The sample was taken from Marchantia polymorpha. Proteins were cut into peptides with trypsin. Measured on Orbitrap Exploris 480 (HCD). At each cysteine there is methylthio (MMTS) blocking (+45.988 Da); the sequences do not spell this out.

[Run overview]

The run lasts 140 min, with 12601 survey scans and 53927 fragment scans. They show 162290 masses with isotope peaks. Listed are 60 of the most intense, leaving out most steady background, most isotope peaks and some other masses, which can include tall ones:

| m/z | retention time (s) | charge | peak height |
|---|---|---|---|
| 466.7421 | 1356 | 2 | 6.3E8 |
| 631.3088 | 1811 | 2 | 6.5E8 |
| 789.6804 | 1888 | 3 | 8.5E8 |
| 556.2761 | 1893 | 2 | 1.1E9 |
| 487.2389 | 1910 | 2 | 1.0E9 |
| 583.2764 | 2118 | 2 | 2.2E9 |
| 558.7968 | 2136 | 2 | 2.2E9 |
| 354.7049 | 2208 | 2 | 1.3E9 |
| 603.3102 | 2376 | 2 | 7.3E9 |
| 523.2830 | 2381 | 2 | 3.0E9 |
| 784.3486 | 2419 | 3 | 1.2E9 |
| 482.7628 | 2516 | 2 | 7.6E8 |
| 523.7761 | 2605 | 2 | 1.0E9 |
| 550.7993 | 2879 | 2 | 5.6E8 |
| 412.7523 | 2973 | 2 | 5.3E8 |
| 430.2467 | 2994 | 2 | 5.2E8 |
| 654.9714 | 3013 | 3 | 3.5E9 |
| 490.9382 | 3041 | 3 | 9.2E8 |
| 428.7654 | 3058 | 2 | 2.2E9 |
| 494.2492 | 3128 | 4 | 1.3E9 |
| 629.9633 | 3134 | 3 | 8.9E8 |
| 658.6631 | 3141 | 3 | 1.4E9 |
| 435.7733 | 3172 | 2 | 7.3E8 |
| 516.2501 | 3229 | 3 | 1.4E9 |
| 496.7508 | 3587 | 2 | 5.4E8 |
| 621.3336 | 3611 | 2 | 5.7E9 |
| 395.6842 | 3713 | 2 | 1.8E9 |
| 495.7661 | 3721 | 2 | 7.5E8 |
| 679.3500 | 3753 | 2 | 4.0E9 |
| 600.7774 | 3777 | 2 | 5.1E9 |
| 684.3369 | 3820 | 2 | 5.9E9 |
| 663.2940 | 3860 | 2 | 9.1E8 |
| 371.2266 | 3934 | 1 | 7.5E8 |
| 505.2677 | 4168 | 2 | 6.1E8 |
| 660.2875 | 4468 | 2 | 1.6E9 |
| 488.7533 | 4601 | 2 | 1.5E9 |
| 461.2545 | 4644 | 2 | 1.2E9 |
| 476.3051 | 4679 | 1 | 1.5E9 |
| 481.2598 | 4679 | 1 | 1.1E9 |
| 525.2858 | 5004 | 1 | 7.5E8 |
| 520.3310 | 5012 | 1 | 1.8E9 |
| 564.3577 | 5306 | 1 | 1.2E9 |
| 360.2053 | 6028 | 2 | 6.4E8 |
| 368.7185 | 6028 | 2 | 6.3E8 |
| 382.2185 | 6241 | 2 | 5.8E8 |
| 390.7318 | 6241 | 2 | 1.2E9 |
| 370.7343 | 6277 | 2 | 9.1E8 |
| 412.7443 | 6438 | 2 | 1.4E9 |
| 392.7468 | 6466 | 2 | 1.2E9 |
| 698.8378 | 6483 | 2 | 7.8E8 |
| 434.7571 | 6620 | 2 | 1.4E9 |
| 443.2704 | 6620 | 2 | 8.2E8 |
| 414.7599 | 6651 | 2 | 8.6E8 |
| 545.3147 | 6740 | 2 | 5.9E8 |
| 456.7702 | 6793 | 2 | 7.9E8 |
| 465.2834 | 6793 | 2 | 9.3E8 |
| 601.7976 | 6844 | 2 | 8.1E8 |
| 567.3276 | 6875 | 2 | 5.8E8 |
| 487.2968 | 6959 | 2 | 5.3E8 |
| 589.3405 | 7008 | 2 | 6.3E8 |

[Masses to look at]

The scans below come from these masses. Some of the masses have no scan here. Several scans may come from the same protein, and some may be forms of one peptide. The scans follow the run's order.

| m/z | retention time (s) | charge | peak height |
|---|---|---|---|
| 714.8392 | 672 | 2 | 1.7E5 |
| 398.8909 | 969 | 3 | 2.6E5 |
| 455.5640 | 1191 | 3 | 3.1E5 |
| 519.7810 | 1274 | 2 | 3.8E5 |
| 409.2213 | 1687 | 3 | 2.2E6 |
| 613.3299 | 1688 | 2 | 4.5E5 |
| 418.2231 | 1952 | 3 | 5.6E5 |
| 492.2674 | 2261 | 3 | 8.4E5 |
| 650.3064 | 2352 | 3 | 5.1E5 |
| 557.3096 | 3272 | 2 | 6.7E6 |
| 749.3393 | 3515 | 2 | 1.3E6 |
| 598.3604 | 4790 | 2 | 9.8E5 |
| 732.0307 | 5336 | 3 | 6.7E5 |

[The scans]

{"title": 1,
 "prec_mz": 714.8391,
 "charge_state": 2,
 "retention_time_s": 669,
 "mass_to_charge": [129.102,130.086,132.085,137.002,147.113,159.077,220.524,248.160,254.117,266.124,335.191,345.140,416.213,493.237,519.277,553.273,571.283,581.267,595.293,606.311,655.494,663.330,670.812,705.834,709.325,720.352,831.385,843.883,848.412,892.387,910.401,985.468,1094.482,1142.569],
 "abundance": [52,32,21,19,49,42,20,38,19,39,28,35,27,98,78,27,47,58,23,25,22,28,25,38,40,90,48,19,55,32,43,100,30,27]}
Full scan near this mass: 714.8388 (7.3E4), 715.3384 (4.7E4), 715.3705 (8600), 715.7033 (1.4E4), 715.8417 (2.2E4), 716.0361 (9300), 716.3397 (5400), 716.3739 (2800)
Suggested sequence: ASEGVHQGGSPSSTK
Conf.: 99%
Annotation: y10 985.468, y10++ 493.237, y8 720.352, y5 519.277, b6 581.267, y9 848.412, y1-H2O 129.102, y1 147.113, y9-NH3 831.385, y12++ 571.283, b10 910.401, b2 159.077, b7 709.325, internal HQ 266.124, y2 248.160, p-H2O++ 705.834, b4 345.140, b10-H2O 892.387, y1-NH3 130.086, b12 1094.482, y7 663.330, y3 335.191, a6 553.273, y6 606.311, y14-NH3++ 670.812

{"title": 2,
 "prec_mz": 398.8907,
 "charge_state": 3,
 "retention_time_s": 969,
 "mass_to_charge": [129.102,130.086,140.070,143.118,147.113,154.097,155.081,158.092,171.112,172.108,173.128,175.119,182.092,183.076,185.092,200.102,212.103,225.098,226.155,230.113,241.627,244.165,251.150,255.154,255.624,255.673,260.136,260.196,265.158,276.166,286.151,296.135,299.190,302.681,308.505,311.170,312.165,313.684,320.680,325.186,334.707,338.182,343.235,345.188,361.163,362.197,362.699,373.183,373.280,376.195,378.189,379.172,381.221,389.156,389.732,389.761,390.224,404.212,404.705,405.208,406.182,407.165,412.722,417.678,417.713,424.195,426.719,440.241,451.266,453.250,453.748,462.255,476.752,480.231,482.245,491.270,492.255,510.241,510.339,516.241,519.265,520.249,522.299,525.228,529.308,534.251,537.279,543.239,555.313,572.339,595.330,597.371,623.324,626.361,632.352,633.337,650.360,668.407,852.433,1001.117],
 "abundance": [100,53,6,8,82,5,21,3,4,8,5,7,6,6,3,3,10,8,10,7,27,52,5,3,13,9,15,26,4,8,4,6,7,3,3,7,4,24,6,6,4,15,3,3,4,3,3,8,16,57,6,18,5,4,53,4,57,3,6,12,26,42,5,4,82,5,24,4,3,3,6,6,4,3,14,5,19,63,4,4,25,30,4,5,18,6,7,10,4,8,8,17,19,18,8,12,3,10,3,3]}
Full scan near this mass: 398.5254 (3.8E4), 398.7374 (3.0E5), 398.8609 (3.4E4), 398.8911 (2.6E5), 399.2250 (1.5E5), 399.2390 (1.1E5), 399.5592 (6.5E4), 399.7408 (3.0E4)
Suggested sequence: RESHIQTVPK
Conf.: 99%
Annotation: y1-H2O 129.102, b7-H2O++ 417.713, y1 147.113, b4 510.241, b6++ 376.195, y1-NH3 130.086, y2 244.165, b7++ 426.719, b5 623.324, internal SHI 338.182, a4 482.245, b4++ 255.624, y2-H2O 226.155, y5 572.339, a5 595.330, b3 373.183, y5-NH3 555.313, b2 286.151, b5++ 312.165, a3 345.188, y3 343.235, b7 852.433

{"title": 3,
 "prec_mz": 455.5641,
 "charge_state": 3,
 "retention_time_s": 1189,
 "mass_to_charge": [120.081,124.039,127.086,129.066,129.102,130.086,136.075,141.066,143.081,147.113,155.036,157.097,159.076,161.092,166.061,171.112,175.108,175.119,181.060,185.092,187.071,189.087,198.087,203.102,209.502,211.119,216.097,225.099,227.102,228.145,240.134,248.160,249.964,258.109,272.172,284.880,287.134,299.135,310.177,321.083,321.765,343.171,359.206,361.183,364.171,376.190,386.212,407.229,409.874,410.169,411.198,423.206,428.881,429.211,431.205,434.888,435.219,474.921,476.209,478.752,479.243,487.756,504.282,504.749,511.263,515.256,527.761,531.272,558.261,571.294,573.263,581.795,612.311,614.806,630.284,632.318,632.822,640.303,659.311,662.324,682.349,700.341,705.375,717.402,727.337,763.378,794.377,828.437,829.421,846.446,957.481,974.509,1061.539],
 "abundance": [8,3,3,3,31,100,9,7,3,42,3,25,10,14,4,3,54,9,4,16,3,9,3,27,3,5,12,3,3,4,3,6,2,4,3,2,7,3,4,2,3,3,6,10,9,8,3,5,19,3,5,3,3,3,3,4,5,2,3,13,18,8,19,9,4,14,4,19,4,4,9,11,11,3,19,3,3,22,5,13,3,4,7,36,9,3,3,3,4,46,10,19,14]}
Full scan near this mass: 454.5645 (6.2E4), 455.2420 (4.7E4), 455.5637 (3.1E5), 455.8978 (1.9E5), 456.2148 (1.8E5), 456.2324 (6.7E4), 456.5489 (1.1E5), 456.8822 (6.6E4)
Suggested sequence: TTTSQEGRPPYK
Conf.: 99%
Annotation: y1-NH3 130.086, a2 175.108, y7 846.446, y1 147.113, y6 717.402, y1-H2O 129.102, b2 203.102, y9++ 531.272, y8 974.509, y4 504.282, y8-NH3++ 479.243, b2-H2O 185.092, y9 1061.539, internal TS-CO 161.092, y8-H2O++ 478.752, internal SQ 216.097, y10++ 581.795, y8-NH3 957.481, internal EG-CO 159.076, Imm-Y 136.075, internal TS 189.087, y8++ 487.756, y6++ 359.206, y3 407.229, y7-NH3 829.421, y2 310.177, internal QE 258.109, b8++ 431.205, y11++ isotope 632.822, internal SQ-H2O 198.087, y11++ 632.318, internal EGR 343.171, internal EG 187.071, y7-H2O 828.437
Likely co-fragmented peptide: ARPEGEPGPDGER/3 at m/z 456.21, with y1 175.119, b2 228.145, y3 361.183, y4 476.209, b5 511.263, y5 573.263, y6 630.284, b6 640.303, y7 727.337, b8 794.377

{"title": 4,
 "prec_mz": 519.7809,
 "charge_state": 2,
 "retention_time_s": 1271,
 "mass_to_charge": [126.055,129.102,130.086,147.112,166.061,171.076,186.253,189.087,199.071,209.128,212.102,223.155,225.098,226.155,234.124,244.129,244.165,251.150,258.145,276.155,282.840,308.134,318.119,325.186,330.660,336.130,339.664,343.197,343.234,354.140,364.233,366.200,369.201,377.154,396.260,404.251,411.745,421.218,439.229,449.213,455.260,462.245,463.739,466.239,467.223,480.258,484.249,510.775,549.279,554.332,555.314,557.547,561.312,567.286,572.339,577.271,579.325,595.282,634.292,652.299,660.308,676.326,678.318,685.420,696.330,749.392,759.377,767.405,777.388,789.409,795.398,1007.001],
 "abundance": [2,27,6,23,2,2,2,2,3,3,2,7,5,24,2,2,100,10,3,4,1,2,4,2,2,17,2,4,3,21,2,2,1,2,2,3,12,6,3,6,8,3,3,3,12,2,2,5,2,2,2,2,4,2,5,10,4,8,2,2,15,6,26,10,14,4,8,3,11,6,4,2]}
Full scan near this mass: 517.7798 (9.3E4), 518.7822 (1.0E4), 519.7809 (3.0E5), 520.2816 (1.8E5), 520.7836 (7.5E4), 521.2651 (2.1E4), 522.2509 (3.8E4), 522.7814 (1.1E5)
Against scan 2, the neutral mass is about 156.10 Da lighter. Recurring here: scan 2's y1, y2, y3 and y5. Moved by the same mass: that scan's b4 to 354.140 (b3 here), b5 to 467.223 (b4 here), b7 to 696.330 (b6 here).
Suggested sequence: ESHIQTVPK
Conf.: 99%
Annotation: y2 244.165, y1-H2O 129.102, b6-H2O 678.318, y2-H2O 226.155, y1 147.112, b3 354.140, b3-H2O 336.130, b6 696.330, y7++ 411.745, b4 467.223, b7-H2O 777.388, y6 685.420, internal HI 251.150, b5-H2O 577.271, y8++ 455.260, b5 595.282, internal HI-CO 223.155, b4-H2O 449.213, y1-NH3 130.086, internal SH 225.098, p-H2O++ 510.775, y5 572.339, b7 795.398, internal IQT 343.197, a7 767.405, b2-H2O 199.071, internal SHIQ 466.239, a4 439.229, y3 343.234, internal HIQT 480.258, a2 189.087, y5-NH3 555.314, internal IQT-H2O 325.186, b6-H2O++ 339.664, y5-H2O 554.332, a5 567.286

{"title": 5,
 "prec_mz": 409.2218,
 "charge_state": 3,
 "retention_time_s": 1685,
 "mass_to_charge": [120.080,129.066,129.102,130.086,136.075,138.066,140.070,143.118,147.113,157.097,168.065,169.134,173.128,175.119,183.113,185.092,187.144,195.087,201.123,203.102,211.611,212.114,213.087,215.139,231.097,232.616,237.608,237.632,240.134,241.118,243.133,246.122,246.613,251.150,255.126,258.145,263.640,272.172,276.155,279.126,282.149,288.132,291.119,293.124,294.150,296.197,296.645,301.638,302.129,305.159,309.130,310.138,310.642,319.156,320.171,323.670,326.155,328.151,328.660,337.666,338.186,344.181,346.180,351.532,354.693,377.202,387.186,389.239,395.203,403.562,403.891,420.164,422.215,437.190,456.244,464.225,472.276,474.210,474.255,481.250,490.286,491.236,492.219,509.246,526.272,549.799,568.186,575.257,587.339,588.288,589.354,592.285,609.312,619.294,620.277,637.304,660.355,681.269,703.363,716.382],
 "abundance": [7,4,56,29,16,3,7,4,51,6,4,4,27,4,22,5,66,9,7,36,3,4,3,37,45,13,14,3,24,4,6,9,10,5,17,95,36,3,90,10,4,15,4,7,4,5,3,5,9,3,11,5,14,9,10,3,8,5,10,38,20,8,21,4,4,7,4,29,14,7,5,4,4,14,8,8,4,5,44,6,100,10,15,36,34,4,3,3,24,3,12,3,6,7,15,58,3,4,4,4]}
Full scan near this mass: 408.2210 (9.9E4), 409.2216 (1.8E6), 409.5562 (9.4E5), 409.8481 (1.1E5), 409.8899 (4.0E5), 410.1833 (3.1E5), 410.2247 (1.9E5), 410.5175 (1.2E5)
Suggested sequence: SLHGNQVTIEK
Conf.: 99%
Annotation: y4 490.286, y2-H2O 258.145, y2 276.155, internal TI-CO 187.144, b6 637.304, y1-H2O 129.102, y1 147.113, internal TI 215.139, b5 509.246, y1-NH3 130.086, y3 389.239, a2 173.128, b2-H2O 183.113, b3 338.186, b5++ 255.126, b5-NH3 492.219, b6-NH3 620.277, b6-NH3++ 310.642, b4 395.203, internal HGNQ 437.190, y5 589.354, internal HGN 309.130, b3-H2O 320.171, b5-NH3++ 246.613, b5-H2O 491.236, internal HG 195.087, b6++ 319.156, b5-H2O++ 246.122, internal TIE 344.181, b2 201.123, b6-H2O 619.294, internal IE 243.133, a6 609.312, a5 481.250, internal LH 251.150, y4-H2O 472.276, internal LHGN 422.215

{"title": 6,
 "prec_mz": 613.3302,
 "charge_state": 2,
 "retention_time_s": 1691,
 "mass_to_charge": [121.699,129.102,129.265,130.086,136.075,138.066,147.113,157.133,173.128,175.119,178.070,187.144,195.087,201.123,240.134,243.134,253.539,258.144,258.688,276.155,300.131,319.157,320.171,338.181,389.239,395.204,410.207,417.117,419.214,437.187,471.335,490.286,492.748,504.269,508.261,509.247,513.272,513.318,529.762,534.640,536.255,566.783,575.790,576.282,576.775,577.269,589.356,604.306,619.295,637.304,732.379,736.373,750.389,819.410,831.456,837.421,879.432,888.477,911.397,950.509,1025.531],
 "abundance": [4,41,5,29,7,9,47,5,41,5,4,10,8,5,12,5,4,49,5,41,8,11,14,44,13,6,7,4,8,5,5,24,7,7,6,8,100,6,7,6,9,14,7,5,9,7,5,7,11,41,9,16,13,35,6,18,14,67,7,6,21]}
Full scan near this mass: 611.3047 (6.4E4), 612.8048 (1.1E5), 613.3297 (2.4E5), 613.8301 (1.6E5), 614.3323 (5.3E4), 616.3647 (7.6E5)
The same neutral mass as scan 5, in a different charge state and at about the same time. Recurring here: that scan's b5, b6, b6++, y1, y2, y3, y4 and y5.
Suggested sequence: SLHGNQVTIEK
Conf.: 99%
Annotation: y9++ 513.272, y8 888.477, y2-H2O 258.144, y1 147.113, b3 338.181, a2 173.128, y2 276.155, b6 637.304, y1-H2O 129.102, b8-H2O 819.410, y1-NH3 130.086, y4 490.286, y9 1025.531, b8 837.421, b7 736.373, b3-H2O 320.171, y3 389.239, b6++ 319.157, b6-H2O 619.295, internal HG 195.087, b5 509.247, b8++ 419.214, internal GNQ 300.131, y9-H2O++ 504.269, b8-H2O++ 410.207, b4 395.204, b9 950.509, y7 831.456, y5 589.356, internal HGNQ 437.187, b2 201.123, internal IE 243.134

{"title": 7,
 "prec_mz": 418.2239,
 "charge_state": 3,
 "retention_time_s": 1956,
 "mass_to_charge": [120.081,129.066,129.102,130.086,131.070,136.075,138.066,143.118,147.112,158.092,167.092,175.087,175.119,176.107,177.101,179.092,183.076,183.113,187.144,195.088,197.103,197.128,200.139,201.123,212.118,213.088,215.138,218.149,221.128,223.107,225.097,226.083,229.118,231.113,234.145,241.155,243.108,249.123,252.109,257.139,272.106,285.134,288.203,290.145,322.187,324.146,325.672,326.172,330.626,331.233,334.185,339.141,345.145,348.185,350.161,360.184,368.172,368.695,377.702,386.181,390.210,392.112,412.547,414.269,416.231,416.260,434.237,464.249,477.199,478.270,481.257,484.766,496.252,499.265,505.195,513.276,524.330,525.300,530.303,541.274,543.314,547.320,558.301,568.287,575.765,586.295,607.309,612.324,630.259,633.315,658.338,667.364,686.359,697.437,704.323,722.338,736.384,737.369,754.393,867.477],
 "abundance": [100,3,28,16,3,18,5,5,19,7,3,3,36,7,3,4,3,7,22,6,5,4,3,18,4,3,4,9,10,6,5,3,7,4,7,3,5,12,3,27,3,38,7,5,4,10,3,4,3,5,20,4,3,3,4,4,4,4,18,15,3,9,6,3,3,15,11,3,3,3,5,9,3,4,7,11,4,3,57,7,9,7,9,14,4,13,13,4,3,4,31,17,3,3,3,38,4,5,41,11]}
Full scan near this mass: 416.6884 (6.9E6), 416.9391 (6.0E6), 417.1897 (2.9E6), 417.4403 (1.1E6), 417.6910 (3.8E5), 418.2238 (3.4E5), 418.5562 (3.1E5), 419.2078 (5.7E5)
Suggested sequence: HFTISHNQIR
Conf.: 99%
Annotation: Imm-F 120.081, y4 530.303, y6 754.393, b2 285.134, y1 175.119, a2 257.139, internal TI-CO 187.144, y5++ 334.185, internal IS 201.123, y6++ 377.702, y5 667.364, y3 416.260, b3 386.181, b5-H2O 568.287, b5 586.295, internal FT 249.123, y4-NH3 513.276, y7 867.477, internal FT-CO 221.128, y8++ 484.766, y9++ 558.301, internal IS-H2O 183.113, y1-NH3 158.092, y2 288.203, p-NH3+++ 412.547, internal NQ 243.108, internal SH 225.097, y6-NH3 737.369, b4-H2O 481.257, internal SH-CO 197.103, y6-H2O 736.384, y6-H2O++ 368.695, b4 499.265, internal SHN 339.141, internal FT-H2O 231.113, internal TI 215.138, b3-H2O 368.172, internal TI-H2O 197.128, y5-NH3++ 325.672, internal HN 252.109

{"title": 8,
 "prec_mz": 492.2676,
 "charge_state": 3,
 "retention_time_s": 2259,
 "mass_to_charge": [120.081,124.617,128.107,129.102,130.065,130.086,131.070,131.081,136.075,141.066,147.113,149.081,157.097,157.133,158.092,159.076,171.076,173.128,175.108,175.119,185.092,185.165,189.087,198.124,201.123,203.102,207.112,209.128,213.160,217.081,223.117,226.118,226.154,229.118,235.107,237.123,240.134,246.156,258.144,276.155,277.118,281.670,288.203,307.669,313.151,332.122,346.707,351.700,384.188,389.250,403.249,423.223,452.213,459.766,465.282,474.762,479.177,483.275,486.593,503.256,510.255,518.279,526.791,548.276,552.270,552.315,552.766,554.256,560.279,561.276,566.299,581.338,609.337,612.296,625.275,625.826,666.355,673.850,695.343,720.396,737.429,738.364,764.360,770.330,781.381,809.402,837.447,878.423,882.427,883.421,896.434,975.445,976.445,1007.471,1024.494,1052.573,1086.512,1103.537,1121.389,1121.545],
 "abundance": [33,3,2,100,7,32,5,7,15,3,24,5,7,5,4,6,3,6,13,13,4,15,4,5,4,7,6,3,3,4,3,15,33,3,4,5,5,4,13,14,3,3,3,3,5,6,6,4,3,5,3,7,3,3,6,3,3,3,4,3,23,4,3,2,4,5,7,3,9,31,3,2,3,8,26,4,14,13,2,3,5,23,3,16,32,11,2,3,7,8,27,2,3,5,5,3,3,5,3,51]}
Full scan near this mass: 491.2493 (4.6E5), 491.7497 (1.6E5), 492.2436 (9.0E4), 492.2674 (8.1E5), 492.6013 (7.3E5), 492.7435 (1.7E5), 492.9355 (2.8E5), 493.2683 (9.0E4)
Suggested sequence: KPKPQSALDSFEK
Conf.: 99%
Annotation: y1-H2O 129.102, y10 1121.545, b2 226.154, Imm-F 120.081, y1-NH3 130.086, y10++ 561.276, y8 896.434, y5 625.275, y1 147.113, y4 510.255, y6 738.364, internal PQ 226.118, y2 276.155, y12++ 673.850, y2-H2O 258.144, y7 809.402, internal PQSALD 612.296, y10-NH3++ 552.766, y3 423.223, internal SA-CO 131.081, internal SF-CO 207.112, internal SA 159.076, y9-NH3 1007.471, internal PQS 313.151, y10-H2O 1103.537, b7 737.429, internal PQ-CO 198.124, y9 1024.494, y10-H2O++ 552.270, p-NH3+++ 486.593, b10-NH3++ 518.279, internal SF 235.107, internal LD-CO 201.123, internal PKPQSA 609.337, internal PQSA 384.188, b9-NH3++ 474.762, b10 1052.573, b9++ 483.275, internal SA-H2O 141.066, internal DSFE 479.177, b2-NH3 209.128, y8-H2O 878.423, internal FE 277.118, b10++ 526.791, internal LD 229.118, b5-NH3++ 281.670, b7-NH3 720.396

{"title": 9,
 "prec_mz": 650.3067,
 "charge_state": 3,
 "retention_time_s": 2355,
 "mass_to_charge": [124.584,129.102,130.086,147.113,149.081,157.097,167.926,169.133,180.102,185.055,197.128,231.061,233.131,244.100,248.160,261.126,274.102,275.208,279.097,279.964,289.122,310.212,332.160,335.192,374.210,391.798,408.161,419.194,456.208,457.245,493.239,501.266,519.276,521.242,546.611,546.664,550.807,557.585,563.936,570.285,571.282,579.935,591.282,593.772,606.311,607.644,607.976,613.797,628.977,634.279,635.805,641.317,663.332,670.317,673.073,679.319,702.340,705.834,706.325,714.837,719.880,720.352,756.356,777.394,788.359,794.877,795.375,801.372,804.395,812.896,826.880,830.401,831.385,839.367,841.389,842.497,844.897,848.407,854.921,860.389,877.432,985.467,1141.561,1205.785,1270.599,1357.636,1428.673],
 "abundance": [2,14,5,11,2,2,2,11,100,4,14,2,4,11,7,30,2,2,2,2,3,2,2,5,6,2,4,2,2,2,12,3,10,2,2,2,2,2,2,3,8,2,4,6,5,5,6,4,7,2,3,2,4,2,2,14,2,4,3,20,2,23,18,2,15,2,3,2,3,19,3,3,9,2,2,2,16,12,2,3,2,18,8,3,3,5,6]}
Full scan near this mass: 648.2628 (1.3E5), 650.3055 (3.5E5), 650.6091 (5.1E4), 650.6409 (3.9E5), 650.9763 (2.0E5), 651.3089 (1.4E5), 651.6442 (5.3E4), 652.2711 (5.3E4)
Relative to scan 1, the neutral mass is about 520.23 Da heavier. Shared peaks include scan 1's y5, y6, y7, y8, y9, y10, y10++ and y12++. Moved by the same mass: that scan's b2 to 679.319 (b6 here).
Suggested sequence: LM[Oxidation]LM[Oxidation]ASEGVHQGGSPSSTK
Conf.: 99%
Annotation: b2 261.126, y8 720.352, y15++ 714.837, y17-CH4SO++ 812.896, y10 985.467, y16-CH4SO++ 756.356, y17++ 844.897, y16++ 788.359, y1-H2O 129.102, b2-CH4SO 197.128, b6 679.319, y10++ 493.239, y9 848.407, y1 147.113, y5 519.276, y9-NH3 831.385, y12 1141.561, y12++ 571.282, p-CH4SO+++ 628.977, y2 248.160, b3 374.210, y15 1428.673, y3 335.192, y14 1357.636, y1-NH3 130.086, y6 606.311, y15-H2O++ 705.834, internal M[Oxidation]LM[Oxidation] 408.161, a2 233.131, y7 663.332, y13++ 635.805, y15-NH3++ 706.325, y9-H2O 830.401, y13 1270.599, y5-H2O 501.266, y8-H2O 702.340, y14-H2O++ 670.317, internal GV 157.097, internal LM[Oxidation]AS 419.194, internal SEG 274.102, b4-CH4SO 457.245, b3-CH4SO 310.212, b4 521.242, y2++ 124.584

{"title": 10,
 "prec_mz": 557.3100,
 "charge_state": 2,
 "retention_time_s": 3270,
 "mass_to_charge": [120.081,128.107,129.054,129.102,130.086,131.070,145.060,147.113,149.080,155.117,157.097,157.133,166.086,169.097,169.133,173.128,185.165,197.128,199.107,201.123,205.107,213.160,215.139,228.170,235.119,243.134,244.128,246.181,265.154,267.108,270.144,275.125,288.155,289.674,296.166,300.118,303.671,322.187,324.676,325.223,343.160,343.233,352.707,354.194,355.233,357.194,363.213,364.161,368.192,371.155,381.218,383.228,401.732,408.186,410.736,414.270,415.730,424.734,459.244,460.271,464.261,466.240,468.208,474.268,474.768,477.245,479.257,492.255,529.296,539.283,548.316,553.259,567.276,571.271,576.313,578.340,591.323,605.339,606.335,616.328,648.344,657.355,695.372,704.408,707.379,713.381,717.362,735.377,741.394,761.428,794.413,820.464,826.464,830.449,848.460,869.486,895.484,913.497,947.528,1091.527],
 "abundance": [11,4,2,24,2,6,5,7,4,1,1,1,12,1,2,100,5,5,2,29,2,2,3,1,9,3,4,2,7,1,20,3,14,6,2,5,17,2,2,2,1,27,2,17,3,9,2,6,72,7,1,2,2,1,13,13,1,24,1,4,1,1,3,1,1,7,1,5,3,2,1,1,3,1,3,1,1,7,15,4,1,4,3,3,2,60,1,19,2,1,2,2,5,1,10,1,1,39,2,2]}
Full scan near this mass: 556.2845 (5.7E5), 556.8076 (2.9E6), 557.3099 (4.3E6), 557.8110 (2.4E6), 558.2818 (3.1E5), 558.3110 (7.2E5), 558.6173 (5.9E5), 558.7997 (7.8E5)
Suggested sequence: TVSLPSDAPVK
Conf.: 99%
Annotation: a2 173.128, y7 713.381, y9 913.497, b2 201.123, y3 343.233, y1-H2O 129.102, b3-H2O 270.144, b3 288.155, y4 414.270, y7++ 357.194, y5++ 265.154, internal PSDA 371.155, y1 147.113, internal PSD 300.118, y8 826.464, internal PV 197.128, y6 616.328, internal PSDAP 468.208, internal PSDAPV 567.276, y5 529.296, y7-H2O 695.372, y1-NH3 130.086, internal PV-CO 169.133, b4-H2O 383.228, y3-H2O 325.223, y2 246.181, y2-H2O 228.170, y9-H2O 895.484, internal AP 169.097

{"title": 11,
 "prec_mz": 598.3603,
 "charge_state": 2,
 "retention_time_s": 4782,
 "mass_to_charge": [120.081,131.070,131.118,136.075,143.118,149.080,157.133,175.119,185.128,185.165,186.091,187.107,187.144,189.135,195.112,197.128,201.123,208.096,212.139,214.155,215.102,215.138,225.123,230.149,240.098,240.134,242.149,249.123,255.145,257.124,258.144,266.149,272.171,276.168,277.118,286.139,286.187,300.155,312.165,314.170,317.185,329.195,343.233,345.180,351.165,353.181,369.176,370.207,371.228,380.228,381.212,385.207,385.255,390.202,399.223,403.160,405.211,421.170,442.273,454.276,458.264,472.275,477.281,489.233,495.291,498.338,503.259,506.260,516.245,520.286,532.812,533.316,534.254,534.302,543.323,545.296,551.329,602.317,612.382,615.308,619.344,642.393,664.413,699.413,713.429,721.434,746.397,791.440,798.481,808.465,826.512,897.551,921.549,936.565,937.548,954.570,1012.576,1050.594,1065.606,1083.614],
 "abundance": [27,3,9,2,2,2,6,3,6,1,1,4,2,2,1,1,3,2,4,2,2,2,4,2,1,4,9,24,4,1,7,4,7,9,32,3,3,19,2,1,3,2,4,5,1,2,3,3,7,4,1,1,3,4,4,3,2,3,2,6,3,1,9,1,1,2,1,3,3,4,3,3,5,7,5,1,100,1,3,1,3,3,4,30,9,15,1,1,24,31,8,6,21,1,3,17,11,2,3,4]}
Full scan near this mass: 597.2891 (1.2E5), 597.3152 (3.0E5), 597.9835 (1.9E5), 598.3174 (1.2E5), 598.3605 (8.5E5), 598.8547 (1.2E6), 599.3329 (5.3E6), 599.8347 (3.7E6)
Suggested sequence: LQQLTNILPR
Conf.: 90%
Annotation: y8 954.570, y6 713.429, b2 242.149, y7 826.512, y2 272.171, y2-NH3 255.145, b2-NH3 225.123, y5 612.382, y1 175.119, y3 385.255, y9-NH3 1065.606, b3 370.207, y9-H2O++ isotope 533.316, y9-H2O++ 532.812, y8-NH3 937.548, a2 214.155, y4 498.338, b3-NH3 353.181, y8-H2O 936.565

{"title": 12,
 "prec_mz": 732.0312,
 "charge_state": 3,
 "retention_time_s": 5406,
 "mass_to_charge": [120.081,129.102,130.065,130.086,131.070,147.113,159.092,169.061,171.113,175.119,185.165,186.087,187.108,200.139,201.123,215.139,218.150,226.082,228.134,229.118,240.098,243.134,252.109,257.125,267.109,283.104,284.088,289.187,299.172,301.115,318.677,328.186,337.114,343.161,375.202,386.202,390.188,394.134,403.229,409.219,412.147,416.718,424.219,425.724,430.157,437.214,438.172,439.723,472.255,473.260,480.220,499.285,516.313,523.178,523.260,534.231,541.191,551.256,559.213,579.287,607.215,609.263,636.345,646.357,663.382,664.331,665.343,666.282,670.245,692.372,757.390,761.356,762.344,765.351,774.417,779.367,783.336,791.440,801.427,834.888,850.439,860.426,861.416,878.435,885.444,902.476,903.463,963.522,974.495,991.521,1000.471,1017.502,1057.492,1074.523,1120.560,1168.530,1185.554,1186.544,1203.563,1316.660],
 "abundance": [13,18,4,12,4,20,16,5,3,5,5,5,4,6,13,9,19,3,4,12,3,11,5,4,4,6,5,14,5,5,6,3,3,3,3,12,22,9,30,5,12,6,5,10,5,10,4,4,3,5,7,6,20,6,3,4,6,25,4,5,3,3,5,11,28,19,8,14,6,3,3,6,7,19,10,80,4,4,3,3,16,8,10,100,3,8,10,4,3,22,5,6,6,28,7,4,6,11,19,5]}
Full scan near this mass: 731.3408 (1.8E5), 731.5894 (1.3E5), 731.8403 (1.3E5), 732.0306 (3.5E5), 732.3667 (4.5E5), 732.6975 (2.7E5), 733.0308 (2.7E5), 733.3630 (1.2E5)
Suggested sequence: unidentified

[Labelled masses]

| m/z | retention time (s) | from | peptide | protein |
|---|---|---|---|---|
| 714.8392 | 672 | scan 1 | ASEGVHQGGSPSSTK | Ubiquitin-like domain-containing protein (A0A176VS16) |
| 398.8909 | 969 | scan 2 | RESHIQTVPK | Ubiquitin-like domain-containing protein (A0A176VS16) |
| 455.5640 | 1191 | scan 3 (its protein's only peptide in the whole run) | TTTSQEGRPPYK | Sodium/hydrogen exchanger (A0AAF6ART4) (rests on one peptide) |
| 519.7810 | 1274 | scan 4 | ESHIQTVPK | Ubiquitin-like domain-containing protein (A0A176VS16) |
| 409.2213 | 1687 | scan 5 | SLHGNQVTIEK | Ubiquitin-like domain-containing protein (A0A176VS16) |
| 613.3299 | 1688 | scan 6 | SLHGNQVTIEK | Ubiquitin-like domain-containing protein (A0A176VS16) |
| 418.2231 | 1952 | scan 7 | HFTISHNQIR | Ubiquitin-like domain-containing protein (A0A176VS16) |
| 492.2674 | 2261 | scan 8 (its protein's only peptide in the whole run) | KPKPQSALDSFEK | Cullin-4 (A0AAF6AMI5) (rests on one peptide) |
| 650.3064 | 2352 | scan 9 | LM[Oxidation]LM[Oxidation]ASEGVHQGGSPSSTK | Ubiquitin-like domain-containing protein (A0A176VS16) |
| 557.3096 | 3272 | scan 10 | TVSLPSDAPVK | Ubiquitin-like domain-containing protein (A0A176VS16) |
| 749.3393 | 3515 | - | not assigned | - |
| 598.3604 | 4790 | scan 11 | LQQLTNILPR | Ubiquitin-like domain-containing protein (A0A176VS16) |
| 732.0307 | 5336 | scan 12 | not assigned | - |

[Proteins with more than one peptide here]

- Scans 1, 2, 4, 5, 6, 7, 9, 10 and 11: 8 peptides of Ubiquitin-like domain-containing protein (AXG93_285s1340, A0A176VS16). These scans cover residues 24-34, 40-49, 77-95, 138-147, 230-239 and 325-335 of its 380 residues.